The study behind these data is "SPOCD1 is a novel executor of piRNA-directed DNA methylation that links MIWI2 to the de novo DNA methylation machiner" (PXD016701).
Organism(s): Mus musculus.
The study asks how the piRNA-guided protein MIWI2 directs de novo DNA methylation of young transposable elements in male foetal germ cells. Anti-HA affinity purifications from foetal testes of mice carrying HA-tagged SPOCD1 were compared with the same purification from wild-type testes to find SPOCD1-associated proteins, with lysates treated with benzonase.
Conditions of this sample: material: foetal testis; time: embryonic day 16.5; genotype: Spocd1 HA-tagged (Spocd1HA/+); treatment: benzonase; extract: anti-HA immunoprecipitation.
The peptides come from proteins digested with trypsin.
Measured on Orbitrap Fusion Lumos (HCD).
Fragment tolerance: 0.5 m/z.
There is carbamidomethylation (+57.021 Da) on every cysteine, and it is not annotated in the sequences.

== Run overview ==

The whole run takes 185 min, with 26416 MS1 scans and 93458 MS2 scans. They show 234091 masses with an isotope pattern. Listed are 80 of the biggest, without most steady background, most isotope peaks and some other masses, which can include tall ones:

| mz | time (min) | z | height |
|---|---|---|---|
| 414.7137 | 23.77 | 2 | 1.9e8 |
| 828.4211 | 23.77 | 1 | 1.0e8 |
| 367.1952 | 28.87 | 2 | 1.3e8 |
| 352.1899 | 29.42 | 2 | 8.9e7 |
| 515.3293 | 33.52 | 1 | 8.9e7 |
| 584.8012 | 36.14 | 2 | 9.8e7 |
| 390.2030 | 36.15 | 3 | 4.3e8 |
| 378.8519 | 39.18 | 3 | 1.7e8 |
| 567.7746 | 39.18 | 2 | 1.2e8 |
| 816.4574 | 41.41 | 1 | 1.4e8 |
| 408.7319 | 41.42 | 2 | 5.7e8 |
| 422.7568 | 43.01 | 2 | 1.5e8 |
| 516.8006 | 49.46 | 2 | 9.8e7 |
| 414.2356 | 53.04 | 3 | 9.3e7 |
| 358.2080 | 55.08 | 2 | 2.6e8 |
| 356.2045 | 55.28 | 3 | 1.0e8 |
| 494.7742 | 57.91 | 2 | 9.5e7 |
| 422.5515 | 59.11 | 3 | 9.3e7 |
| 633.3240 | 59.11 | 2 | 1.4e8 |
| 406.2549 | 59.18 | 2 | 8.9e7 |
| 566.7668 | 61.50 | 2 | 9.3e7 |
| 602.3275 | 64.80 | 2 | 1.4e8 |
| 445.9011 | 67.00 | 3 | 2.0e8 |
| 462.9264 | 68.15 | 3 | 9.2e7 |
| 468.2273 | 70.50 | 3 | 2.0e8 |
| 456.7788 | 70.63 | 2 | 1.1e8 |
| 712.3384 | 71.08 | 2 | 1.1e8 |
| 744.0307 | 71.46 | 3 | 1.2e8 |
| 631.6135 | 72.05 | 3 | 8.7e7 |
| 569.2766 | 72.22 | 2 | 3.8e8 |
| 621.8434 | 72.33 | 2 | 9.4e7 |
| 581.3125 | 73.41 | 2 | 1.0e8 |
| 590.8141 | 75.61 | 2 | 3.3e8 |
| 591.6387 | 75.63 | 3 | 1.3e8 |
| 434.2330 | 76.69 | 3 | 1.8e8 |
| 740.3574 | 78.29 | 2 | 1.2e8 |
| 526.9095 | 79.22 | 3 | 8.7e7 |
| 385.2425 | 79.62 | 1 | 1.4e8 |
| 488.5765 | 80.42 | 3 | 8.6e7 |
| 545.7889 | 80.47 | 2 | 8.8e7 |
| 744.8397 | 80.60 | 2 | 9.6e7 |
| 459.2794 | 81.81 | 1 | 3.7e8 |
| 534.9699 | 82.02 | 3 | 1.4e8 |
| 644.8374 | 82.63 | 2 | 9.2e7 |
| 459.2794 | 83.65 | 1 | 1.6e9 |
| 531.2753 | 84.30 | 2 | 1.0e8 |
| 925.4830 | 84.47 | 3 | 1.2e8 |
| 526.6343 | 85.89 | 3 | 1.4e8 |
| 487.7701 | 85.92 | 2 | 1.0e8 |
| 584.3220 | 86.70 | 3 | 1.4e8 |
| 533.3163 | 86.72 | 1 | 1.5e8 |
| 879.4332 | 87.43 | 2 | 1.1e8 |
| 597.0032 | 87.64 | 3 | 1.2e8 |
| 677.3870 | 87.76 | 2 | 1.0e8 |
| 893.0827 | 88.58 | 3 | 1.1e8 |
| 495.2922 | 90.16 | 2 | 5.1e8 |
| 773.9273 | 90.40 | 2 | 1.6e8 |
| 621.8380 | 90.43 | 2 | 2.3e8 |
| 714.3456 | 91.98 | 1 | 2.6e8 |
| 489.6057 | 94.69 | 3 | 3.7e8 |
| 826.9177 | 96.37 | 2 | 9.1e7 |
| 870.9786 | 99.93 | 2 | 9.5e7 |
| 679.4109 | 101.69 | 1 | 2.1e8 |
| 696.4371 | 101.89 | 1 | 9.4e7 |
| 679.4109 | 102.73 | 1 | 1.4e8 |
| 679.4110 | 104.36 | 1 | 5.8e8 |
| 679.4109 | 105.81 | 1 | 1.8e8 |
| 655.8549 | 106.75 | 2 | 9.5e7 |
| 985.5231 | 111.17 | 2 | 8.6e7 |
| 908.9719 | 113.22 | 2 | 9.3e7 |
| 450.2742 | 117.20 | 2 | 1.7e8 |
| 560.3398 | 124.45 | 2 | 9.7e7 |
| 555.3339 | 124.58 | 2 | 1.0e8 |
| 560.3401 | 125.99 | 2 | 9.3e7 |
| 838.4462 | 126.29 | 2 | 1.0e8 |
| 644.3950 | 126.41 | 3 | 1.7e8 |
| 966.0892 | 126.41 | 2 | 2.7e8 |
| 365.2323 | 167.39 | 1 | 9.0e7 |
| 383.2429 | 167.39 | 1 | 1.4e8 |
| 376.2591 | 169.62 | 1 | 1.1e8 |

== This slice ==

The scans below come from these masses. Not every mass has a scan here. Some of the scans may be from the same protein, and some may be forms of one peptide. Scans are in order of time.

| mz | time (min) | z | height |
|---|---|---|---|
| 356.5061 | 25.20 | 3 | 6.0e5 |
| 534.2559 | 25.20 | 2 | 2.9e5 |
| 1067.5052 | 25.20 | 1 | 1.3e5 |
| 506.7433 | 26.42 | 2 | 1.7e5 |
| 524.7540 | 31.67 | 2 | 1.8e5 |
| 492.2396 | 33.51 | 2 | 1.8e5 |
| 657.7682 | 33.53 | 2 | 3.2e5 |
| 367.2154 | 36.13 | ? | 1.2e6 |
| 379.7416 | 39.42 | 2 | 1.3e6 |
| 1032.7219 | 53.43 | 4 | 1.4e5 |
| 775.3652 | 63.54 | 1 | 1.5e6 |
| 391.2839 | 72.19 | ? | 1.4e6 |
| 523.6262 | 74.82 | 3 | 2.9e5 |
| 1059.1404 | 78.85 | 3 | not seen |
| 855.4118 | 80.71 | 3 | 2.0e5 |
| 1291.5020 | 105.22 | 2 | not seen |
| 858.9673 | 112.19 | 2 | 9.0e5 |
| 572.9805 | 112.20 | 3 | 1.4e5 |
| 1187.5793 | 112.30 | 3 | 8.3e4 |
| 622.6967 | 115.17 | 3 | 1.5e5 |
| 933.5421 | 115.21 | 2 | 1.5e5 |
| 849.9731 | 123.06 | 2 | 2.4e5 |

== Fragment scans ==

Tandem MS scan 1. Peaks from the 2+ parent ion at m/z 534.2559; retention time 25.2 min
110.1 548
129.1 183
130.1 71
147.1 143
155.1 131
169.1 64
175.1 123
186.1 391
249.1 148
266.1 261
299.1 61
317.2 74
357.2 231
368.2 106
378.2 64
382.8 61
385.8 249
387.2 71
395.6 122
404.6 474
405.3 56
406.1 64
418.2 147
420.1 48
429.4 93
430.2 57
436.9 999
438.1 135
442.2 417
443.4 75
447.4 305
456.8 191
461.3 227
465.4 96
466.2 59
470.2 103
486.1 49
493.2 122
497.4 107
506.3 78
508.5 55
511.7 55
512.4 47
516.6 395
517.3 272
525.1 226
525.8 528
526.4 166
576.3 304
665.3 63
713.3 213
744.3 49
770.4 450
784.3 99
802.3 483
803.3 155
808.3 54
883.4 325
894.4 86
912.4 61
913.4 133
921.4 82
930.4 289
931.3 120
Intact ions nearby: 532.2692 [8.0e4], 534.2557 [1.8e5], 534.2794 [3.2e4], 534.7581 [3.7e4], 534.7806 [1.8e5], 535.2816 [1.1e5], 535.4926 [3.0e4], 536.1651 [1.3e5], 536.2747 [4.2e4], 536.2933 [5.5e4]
Annotated peaks: 129.1: y1-H2O, 147.1: y1, 249.1: b2-NH3, 266.1: b2, 299.1: y3-H2O, 317.2: y3, 404.6: b7++, 418.2: y4, 461.3: b8++, 525.1: p-H2O++, 784.3: y7-H2O, 802.3: y7, 803.3: y7 isotope, 808.3: b7, 912.4: y8-H2O, 913.4: y8-NH3, 921.4: b8, 930.4: y8, 931.3: y8 isotope
Candidate sequences: {"HQSCHTGIK": 0.99}
From: Vascular endothelial zinc finger 1 (Vezf1, Q9Z162)

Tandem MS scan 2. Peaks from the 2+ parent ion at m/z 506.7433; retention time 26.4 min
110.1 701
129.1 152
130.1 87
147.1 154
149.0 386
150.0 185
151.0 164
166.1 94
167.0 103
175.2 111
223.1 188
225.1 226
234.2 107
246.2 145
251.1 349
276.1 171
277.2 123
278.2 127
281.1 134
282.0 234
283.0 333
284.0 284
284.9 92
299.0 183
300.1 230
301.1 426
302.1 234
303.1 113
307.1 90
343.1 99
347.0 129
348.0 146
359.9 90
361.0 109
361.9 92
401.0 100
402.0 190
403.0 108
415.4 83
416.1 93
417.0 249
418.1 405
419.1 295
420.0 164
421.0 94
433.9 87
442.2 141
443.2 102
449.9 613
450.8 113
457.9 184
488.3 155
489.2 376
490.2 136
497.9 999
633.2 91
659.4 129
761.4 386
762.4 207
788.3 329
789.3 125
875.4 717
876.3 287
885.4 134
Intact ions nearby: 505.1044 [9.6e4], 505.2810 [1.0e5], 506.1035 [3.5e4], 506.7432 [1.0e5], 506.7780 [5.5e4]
Annotated peaks: 175.2: y1, 225.1: b2, 402.0: y3, 497.9: p-H2O++, 659.4: y5, 788.3: y6, 789.3: y6 isotope, 875.4: y7, 876.3: y7 isotope
Candidate sequences: {"HSEEQVQR": 0.99}
From: Testis-expressed protein 15 (Tex15, F8VPN2)

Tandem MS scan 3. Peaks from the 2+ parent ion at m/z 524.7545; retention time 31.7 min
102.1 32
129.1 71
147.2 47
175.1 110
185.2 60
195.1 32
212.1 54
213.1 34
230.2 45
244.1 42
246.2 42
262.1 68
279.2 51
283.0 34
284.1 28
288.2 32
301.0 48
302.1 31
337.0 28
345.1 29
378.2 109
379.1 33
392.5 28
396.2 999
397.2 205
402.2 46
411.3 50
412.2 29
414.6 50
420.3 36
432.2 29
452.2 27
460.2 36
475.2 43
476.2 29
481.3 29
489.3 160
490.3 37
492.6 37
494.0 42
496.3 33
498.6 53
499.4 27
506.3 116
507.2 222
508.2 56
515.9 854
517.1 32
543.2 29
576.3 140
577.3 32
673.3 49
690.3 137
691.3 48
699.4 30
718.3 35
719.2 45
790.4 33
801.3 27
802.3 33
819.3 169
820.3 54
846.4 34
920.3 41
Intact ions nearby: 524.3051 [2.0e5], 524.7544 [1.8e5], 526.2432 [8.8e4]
Annotated peaks: 175.1: y1, 212.1: b2-H2O, 230.2: b2, 288.2: y2, 402.2: y3, 489.3: y4, 490.3: y4 isotope, 515.9: p-H2O++, 543.2: b5-NH3, 576.3: y5, 577.3: y5 isotope, 673.3: y6-NH3, 690.3: y6, 691.3: y6 isotope, 801.3: y7-H2O, 819.3: y7, 820.3: y7 isotope, 846.4: a8, 920.3: y8
Candidate sequences: {"QTENSSNLR": 0.99}
From: Testis-expressed protein 15 (Tex15, F8VPN2)

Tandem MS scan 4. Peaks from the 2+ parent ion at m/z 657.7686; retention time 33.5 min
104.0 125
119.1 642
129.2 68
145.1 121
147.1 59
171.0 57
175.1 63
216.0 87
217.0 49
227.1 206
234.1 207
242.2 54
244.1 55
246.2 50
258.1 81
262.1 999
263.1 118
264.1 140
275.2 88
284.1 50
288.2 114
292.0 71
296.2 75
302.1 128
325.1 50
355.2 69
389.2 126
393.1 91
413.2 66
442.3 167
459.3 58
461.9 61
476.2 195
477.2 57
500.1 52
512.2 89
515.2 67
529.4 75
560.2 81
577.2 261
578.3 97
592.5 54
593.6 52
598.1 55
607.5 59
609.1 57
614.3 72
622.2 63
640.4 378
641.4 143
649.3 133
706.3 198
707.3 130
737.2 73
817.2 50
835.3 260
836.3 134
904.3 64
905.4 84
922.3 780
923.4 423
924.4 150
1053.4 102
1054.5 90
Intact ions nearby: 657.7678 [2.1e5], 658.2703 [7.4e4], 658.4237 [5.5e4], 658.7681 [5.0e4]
Annotated peaks: 104.0: immonium M, 147.1: y1, 234.1: a2, 244.1: b2-H2O, 258.1: y2-NH3, 262.1: b2, 275.2: y2, 389.2: y3, 393.1: b3, 459.3: y4-NH3, 476.2: y4, 477.2: y4 isotope, 560.2: y5-NH3, 577.2: y5, 578.3: y5 isotope, 609.1: b5, 706.3: y6, 817.2: y7-H2O, 835.3: y7, 836.3: y7 isotope, 904.3: y8-H2O, 905.4: y8-NH3, 922.3: y8, 923.4: y8 isotope, 1053.4: y9
Candidate sequences: {"TCMSEETSNQK": 0.99}
From: Vascular endothelial zinc finger 1 (Vezf1, Q9Z162)

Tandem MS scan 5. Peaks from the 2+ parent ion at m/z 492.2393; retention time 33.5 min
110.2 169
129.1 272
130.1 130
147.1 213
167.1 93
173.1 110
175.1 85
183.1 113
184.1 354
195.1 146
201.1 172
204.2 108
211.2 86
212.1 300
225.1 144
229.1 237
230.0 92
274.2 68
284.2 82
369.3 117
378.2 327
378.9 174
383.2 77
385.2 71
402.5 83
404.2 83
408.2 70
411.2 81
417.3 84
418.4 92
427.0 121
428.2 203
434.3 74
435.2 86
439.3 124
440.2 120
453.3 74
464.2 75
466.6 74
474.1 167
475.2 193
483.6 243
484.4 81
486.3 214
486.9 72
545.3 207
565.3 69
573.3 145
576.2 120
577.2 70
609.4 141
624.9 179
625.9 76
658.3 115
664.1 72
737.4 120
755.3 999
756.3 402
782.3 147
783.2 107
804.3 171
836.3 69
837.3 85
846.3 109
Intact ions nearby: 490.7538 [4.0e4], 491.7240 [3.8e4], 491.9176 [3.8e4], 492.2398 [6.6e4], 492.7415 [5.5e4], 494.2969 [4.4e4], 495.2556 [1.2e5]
Annotated peaks: 110.2: immonium H, 129.1: y1-H2O, 147.1: y1, 201.1: a2, 211.2: b2-H2O, 212.1: b2-NH3, 229.1: b2, 284.2: y2, 378.2: y6++, 385.2: y3, 435.2: y7++, 439.3: b4, 545.3: y4, 658.3: y5, 737.4: y6-H2O, 755.3: y6, 756.3: y6 isotope, 837.3: b7
Candidate sequences: {"NNPLCTHK": 0.99}
From: tRNA wybutosine-synthesizing protein 3 homolog (Tyw3, Q8BSA9)

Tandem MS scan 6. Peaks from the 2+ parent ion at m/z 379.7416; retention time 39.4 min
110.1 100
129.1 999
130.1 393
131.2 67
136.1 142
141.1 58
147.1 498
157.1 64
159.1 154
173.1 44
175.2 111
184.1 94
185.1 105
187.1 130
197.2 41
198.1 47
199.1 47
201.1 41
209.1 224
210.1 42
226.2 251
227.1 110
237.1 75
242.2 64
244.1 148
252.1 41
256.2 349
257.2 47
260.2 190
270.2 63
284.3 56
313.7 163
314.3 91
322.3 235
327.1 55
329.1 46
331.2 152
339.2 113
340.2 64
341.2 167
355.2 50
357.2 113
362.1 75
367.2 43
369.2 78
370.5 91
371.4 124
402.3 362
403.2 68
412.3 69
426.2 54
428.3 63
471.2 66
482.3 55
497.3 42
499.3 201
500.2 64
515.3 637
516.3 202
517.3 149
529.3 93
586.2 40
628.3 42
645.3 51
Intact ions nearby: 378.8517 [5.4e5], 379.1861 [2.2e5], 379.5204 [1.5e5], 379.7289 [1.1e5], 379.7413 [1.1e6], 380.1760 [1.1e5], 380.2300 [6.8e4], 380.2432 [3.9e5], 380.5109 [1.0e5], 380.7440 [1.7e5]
Annotated peaks: 129.1: y1-H2O, 147.1: y1, 226.2: b2-H2O, 242.2: y2-H2O, 244.1: b2, 260.2: y2, 322.3: y6++, 331.2: y3, 339.2: b3-H2O, 357.2: b3, 402.3: y4, 403.2: y4 isotope, 428.3: b4, 482.3: b5-NH3, 499.3: b5, 500.2: b5 isotope, 515.3: y5, 516.3: y5 isotope
Candidate sequences: {"DKLAAIK": 0.99}
From: CCR4-NOT transcription complex subunit 2 (Cnot2, Q8C5L3)

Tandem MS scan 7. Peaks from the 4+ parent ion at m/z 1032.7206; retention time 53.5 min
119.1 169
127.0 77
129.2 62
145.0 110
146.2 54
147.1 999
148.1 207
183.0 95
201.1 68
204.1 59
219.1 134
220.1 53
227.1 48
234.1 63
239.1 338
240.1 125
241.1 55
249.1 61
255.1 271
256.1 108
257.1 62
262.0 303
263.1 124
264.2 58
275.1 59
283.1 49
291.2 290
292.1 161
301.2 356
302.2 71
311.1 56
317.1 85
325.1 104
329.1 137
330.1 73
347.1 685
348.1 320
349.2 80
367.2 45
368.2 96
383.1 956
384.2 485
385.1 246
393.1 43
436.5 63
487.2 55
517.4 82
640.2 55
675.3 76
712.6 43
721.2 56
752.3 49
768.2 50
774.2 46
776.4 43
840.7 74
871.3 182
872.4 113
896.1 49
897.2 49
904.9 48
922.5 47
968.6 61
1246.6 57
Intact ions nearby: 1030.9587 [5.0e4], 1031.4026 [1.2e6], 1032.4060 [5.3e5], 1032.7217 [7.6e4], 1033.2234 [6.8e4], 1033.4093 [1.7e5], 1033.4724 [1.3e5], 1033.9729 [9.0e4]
Compared with scan 4, this peptide measures about 2813.33 Da heavier. Shared peaks include scan 4's b2, b3 and y1.
Annotated peaks: 129.2: y1-H2O, 147.1: y1, 204.1: y2, 234.1: a2, 262.0: b2, 283.1: y3-H2O, 301.2: y3, 393.1: b3, 487.2: y4, 675.3: y6, 776.4: y13++
Candidate sequences: {"TCMSEETSNQKQQQQQQQQQQQQQQQHVTSWPGK": 0.90}
From: Vascular endothelial zinc finger 1 (Vezf1, Q9Z162)

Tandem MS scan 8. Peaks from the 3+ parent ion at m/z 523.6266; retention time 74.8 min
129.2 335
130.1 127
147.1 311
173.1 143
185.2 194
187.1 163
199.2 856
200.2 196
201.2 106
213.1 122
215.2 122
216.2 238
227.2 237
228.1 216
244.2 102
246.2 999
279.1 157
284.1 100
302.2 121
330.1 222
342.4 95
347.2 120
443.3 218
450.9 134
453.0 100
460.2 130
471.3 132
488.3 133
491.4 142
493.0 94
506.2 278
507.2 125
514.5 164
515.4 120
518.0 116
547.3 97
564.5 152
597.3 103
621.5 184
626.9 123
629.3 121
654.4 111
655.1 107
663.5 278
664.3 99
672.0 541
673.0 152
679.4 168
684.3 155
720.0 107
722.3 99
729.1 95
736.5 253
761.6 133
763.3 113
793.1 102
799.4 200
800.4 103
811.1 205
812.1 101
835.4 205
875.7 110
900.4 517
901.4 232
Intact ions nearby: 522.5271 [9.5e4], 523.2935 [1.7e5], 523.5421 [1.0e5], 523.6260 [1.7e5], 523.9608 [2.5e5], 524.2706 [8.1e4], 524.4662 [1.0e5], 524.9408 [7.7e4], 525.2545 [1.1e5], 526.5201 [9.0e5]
Annotated peaks: 129.2: y1-H2O, 147.1: y1, 199.2: a2, 227.2: b2, 347.2: y3, 443.3: b8++ or y4-NH3, 450.9: y8++, 460.2: y4, 564.5: y10++, 597.3: y5, 621.5: y11++, 672.0: y12++, 684.3: y6, 799.4: y7, 800.4: y7 isotope, 900.4: y8, 901.4: y8 isotope
Candidate sequences: {"IITNNLTDSHLSIK": 0.99}
From: Testis-expressed protein 15 (Tex15, F8VPN2)

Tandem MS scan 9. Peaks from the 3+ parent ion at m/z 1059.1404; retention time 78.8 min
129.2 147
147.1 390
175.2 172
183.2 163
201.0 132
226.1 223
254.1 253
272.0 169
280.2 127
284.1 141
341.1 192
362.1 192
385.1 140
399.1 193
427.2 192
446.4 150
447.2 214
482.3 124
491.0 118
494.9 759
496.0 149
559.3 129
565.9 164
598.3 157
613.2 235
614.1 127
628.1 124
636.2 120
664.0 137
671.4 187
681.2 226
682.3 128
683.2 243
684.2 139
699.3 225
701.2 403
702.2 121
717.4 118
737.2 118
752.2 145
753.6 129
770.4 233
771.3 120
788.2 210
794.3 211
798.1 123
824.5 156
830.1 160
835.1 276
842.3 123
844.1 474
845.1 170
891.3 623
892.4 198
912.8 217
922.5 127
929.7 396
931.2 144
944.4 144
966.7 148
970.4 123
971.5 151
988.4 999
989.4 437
Annotated peaks: 147.1: y1, 254.1: y4++, 362.1: b3, 446.4: y8++, 494.9: y9++, 636.2: y5, 717.4: y13++, 737.2: y6, 788.2: b7, 794.3: y7, 844.1: y16++, 891.3: y8, 892.4: y8 isotope, 970.4: y9-H2O or b19-H2O++, 988.4: y9, 989.4: y9 isotope
Candidate sequences: {"METPVTEPGEDSSQPGVSEQTPPGTECTVK selected as M+1": 0.90}
From: Testis-expressed protein 15 (Tex15, F8VPN2)

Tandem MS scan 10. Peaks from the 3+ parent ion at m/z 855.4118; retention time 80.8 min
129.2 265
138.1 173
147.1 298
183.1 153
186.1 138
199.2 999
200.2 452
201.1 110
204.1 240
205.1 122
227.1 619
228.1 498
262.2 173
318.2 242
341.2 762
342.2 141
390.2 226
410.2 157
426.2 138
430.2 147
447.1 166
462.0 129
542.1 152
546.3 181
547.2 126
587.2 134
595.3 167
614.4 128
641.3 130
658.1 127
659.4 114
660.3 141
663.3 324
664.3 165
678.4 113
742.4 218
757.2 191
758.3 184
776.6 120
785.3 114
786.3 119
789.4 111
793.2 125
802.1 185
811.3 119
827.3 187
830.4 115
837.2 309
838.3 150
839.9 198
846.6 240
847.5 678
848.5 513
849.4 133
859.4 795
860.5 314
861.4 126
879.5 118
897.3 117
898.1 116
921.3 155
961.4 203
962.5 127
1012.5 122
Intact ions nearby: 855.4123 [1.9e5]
Annotated peaks: 147.1: y1, 199.2: a2, 227.1: b2, 262.2: y2, 341.2: b3, 390.2: y3, 430.2: y7++, 663.3: y5, 664.3: y5 isotope, 839.9: y15++, 859.4: y7, 860.5: y7 isotope, 897.3: y16++, 1012.5: y18++
Candidate sequences: {"ILNLSTEDCTGTSSPEPVCIKDK": 0.99}
From: Testis-expressed protein 15 (Tex15, F8VPN2)

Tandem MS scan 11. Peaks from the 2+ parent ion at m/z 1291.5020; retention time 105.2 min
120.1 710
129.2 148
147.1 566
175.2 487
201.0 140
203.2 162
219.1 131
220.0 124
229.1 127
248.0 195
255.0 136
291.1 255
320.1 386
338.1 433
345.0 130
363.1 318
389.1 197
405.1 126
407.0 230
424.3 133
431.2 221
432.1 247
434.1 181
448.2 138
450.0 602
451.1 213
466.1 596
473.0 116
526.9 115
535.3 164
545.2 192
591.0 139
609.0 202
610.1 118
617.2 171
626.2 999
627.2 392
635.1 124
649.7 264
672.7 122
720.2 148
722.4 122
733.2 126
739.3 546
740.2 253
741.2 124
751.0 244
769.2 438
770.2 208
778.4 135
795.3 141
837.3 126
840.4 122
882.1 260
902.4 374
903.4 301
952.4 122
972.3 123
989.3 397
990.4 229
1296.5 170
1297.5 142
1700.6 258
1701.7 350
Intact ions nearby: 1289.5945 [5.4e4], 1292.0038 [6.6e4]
Annotated peaks: 120.1: immonium F, 175.2: y1, 320.1: b3, 338.1: y2, 389.1: b4-H2O, 407.0: b4, 448.2: y3-H2O, 466.1: y3, 626.2: y4, 627.2: y4 isotope, 722.4: y5-NH3, 739.3: y5, 740.2: y5 isotope, 751.0: b7-H2O, 769.2: b7, 770.2: b7 isotope, 882.1: b8, 902.4: y6, 972.3: y7-NH3, 989.3: y7, 990.4: y7 isotope, 1296.5: y10, 1297.5: y10 isotope, 1700.6: y13
Candidate sequences: {"DGFSCSDIDECGYSSYLCQYR": 0.99}
From: EGF-containing fibulin-like extracellular matrix protein 2 (Efemp2, Q9WVJ9)

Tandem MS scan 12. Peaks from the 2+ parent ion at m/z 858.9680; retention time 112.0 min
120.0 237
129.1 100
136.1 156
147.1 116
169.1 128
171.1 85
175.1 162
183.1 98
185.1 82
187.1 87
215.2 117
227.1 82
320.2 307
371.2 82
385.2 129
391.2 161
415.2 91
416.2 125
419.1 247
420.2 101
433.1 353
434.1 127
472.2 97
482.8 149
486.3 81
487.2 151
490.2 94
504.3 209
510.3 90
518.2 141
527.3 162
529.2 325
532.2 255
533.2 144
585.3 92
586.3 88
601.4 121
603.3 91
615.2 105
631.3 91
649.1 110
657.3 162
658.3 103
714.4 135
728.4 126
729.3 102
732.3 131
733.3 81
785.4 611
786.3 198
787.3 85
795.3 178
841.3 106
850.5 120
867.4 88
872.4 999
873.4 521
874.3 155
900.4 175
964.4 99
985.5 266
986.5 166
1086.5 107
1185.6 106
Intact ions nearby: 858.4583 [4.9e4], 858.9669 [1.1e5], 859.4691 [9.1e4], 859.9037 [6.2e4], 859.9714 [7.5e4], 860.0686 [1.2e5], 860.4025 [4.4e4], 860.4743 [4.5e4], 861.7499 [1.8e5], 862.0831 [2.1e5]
Annotated peaks: 120.0: immonium F, 171.1: b2, 175.1: y1, 415.2: b4-H2O, 433.1: b4, 434.1: b4 isotope, 472.2: y4, 504.3: a5, 529.2: y5, 532.2: b5, 603.3: a6, 631.3: b6, 657.3: y6, 714.4: b7-H2O, 728.4: y7, 732.3: b7, 733.3: b7 isotope, 785.4: y8, 786.3: y8 isotope, 872.4: y9, 873.4: y9 isotope, 985.5: y10, 986.5: y10 isotope, 1086.5: y11, 1185.6: y12
Candidate sequences: {"IGFDVVTLSGAQGPLSR": 0.99}
From: Cancer-related nucleoside-triphosphatase homolog (Ntpcr, Q9CQA9)

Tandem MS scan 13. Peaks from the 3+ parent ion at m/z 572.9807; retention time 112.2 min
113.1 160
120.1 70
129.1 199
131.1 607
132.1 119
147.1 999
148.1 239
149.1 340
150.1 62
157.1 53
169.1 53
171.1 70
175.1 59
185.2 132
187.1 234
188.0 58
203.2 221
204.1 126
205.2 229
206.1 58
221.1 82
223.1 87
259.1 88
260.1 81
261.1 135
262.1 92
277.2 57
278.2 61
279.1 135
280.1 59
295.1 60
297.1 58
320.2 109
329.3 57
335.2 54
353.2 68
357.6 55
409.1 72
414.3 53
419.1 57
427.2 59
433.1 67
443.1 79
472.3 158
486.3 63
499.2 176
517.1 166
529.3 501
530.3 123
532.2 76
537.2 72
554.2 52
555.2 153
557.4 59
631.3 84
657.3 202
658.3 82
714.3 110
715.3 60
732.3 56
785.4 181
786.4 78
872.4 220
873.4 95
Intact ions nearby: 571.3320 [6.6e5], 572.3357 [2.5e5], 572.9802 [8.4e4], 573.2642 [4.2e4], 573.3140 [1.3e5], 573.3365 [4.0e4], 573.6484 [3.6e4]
The same neutral mass as scan 12, at another charge and at about the same time. Recurring here: scan 12's b6, b7, y1, y4, y5, y6, y8 and y9.
Annotated peaks: 120.1: immonium F, 157.1: y1-H2O, 171.1: b2, 175.1: y1, 262.1: y2, 329.3: y6++, 414.3: b8-H2O++, 433.1: b4, 472.3: y4, 486.3: b10-H2O++, 529.3: y5, 530.3: y5 isotope, 532.2: b5, 631.3: b6, 657.3: y6, 658.3: y6 isotope, 714.3: b7-H2O, 715.3: b7-H2O isotope, 732.3: b7, 785.4: y8, 786.4: y8 isotope, 872.4: y9, 873.4: y9 isotope
Candidate sequences: {"IGFDVVTLSGAQGPLSR": 0.99}
From: Cancer-related nucleoside-triphosphatase homolog (Ntpcr, Q9CQA9)

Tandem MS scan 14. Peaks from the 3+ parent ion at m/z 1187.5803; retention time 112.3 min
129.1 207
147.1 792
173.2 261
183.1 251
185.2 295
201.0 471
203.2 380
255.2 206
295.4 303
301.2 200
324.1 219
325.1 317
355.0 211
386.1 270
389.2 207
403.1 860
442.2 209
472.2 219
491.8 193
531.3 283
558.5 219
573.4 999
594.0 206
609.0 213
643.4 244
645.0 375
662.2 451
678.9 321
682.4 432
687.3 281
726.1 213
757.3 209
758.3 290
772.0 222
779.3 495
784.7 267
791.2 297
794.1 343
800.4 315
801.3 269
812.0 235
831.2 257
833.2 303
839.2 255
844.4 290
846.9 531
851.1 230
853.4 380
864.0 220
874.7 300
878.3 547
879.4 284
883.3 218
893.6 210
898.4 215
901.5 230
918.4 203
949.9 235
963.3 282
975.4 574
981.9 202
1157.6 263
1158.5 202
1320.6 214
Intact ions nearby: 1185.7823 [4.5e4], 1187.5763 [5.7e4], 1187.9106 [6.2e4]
Annotated peaks: 173.2: b3++, 403.1: y3, 442.2: b4-H2O, 573.4: y5, 757.3: y7, 791.2: b7, 844.4: y8, 878.3: b8, 879.4: b8 isotope, 898.4: y17++, 975.4: b9, 1157.6: y11, 1158.5: y11 isotope, 1320.6: y12
Candidate sequences: {"SEKDM(ox)LASPSTSGQLSQFGASLYGQQSALGLPMR selected as M+2": 0.90}
From: CCR4-NOT transcription complex subunit 2 (Cnot2, Q8C5L3)

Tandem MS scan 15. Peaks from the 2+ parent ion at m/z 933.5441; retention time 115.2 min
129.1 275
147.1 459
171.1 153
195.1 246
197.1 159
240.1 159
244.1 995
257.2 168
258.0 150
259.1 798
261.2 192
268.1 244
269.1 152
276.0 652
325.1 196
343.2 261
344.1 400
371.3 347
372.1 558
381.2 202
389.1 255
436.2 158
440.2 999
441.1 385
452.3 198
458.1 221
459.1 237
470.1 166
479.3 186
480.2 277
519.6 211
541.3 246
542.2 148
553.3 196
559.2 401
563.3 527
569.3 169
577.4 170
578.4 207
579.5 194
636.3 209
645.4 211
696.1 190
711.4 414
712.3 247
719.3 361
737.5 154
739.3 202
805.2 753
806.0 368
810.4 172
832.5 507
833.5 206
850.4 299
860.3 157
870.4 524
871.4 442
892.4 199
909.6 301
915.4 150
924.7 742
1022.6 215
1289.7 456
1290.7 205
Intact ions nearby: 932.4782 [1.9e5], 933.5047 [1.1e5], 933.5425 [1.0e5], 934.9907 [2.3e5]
Annotated peaks: 129.1: y1-H2O, 147.1: y1, 244.1: y2, 259.1: b2-NH3, 276.0: b2, 325.1: y3-H2O, 343.2: y3, 372.1: b3-NH3, 389.1: b3, 440.2: y4, 441.1: y4 isotope, 458.1: b4-H2O, 459.1: b4-NH3, 553.3: y5, 559.2: b5-H2O, 636.3: y6-H2O or y13-H2O++, 645.4: y13++, 696.1: y14++, 711.4: y7, 712.3: y7 isotope, 739.3: y15++, 810.4: y8, 909.6: y9, 924.7: p-H2O++, 1022.6: y10, 1289.7: y13, 1290.7: y13 isotope
Candidate sequences: {"QM(ox)LSTPGIIVVGTIPVPK": 0.99}
From: Cancer-related nucleoside-triphosphatase homolog (Ntpcr, Q9CQA9)

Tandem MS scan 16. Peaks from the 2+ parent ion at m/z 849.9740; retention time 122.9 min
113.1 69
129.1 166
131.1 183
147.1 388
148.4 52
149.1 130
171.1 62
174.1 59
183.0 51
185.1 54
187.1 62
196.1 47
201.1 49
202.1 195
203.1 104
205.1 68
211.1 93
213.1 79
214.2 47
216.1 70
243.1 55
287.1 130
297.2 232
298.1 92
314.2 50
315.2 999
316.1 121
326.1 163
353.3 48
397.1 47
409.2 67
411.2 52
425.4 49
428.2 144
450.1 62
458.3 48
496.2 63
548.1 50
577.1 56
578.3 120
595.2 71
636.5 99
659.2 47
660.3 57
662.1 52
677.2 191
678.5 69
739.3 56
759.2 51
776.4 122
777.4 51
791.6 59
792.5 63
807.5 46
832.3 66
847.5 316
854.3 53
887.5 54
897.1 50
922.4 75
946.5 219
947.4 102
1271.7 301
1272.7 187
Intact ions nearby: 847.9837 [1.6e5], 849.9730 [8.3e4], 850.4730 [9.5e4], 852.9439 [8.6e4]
Annotated peaks: 174.1: a2, 185.1: b2-NH3, 202.1: b2, 287.1: a3, 297.2: b3-H2O, 315.2: b3, 411.2: b4-NH3, 428.2: b4, 578.3: y5, 636.5: y12++, 660.3: y6-NH3, 677.2: y6, 776.4: y7, 777.4: y7 isotope, 847.5: y8, 946.5: y9, 947.4: y9 isotope, 1271.7: y12, 1272.7: y12 isotope
Candidate sequences: {"NSLLPDIVAVVQSSRT": 0.99}
From: Cancer-related nucleoside-triphosphatase homolog (Ntpcr, Q9CQA9)

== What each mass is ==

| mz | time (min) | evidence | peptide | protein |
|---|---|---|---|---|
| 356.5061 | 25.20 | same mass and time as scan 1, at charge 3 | HQSCHTGIK | Vezf1 |
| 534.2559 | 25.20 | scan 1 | HQSCHTGIK | Vezf1 |
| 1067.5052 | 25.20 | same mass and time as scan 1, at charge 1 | HQSCHTGIK | Vezf1 |
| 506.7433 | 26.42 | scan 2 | HSEEQVQR | Tex15 |
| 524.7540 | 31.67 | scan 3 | QTENSSNLR | Tex15 |
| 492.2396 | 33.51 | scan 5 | NNPLCTHK | Tyw3 |
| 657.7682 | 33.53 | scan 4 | TCMSEETSNQK | Vezf1 |
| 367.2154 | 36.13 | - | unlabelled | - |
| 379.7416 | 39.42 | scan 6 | DKLAAIK | Cnot2 |
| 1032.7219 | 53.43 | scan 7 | TCMSEETSNQKQQQQQQQQQQQQQQQHVTSWPGK | Vezf1 |
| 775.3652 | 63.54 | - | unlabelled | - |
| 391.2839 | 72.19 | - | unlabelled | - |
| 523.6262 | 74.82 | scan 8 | IITNNLTDSHLSIK | Tex15 |
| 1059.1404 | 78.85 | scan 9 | METPVTEPGEDSSQPGVSEQTPPGTECTVK selected as M+1 | Tex15 |
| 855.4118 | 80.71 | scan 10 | ILNLSTEDCTGTSSPEPVCIKDK | Tex15 |
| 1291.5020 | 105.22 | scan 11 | DGFSCSDIDECGYSSYLCQYR | Efemp2 |
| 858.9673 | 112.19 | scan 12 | IGFDVVTLSGAQGPLSR | Ntpcr |
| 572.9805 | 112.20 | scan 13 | IGFDVVTLSGAQGPLSR | Ntpcr |
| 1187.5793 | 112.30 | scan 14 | SEKDM(ox)LASPSTSGQLSQFGASLYGQQSALGLPMR selected as M+2 | Cnot2 |
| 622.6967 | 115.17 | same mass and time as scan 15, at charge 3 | QM(ox)LSTPGIIVVGTIPVPK | Ntpcr |
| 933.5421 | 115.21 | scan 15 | QM(ox)LSTPGIIVVGTIPVPK | Ntpcr |
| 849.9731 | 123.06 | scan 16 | NSLLPDIVAVVQSSRT | Ntpcr |

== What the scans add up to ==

- Scans 1, 4 and 7: 3 peptides of Vascular endothelial zinc finger 1 (Vezf1, Q9Z162). These scans cover residues 92-100 and 326-359 of its 518 residues.
- Scans 2, 3, 8, 9 and 10: 5 peptides of Testis-expressed protein 15 (Tex15, F8VPN2). These scans cover residues 87-95, 281-288, 1544-1557, 2281-2310 and 2540-2562 of its 2785 residues.
- Scans 6 and 14: 2 peptides of CCR4-NOT transcription complex subunit 2 (Cnot2, Q8C5L3). These scans cover residues 54-87 and 429-435 of its 540 residues.
- Scans 12, 13, 15 and 16: 3 peptides of Cancer-related nucleoside-triphosphatase homolog (Ntpcr, Q9CQA9). These scans cover residues 48-64, 131-148 and 175-190 of its 190 residues.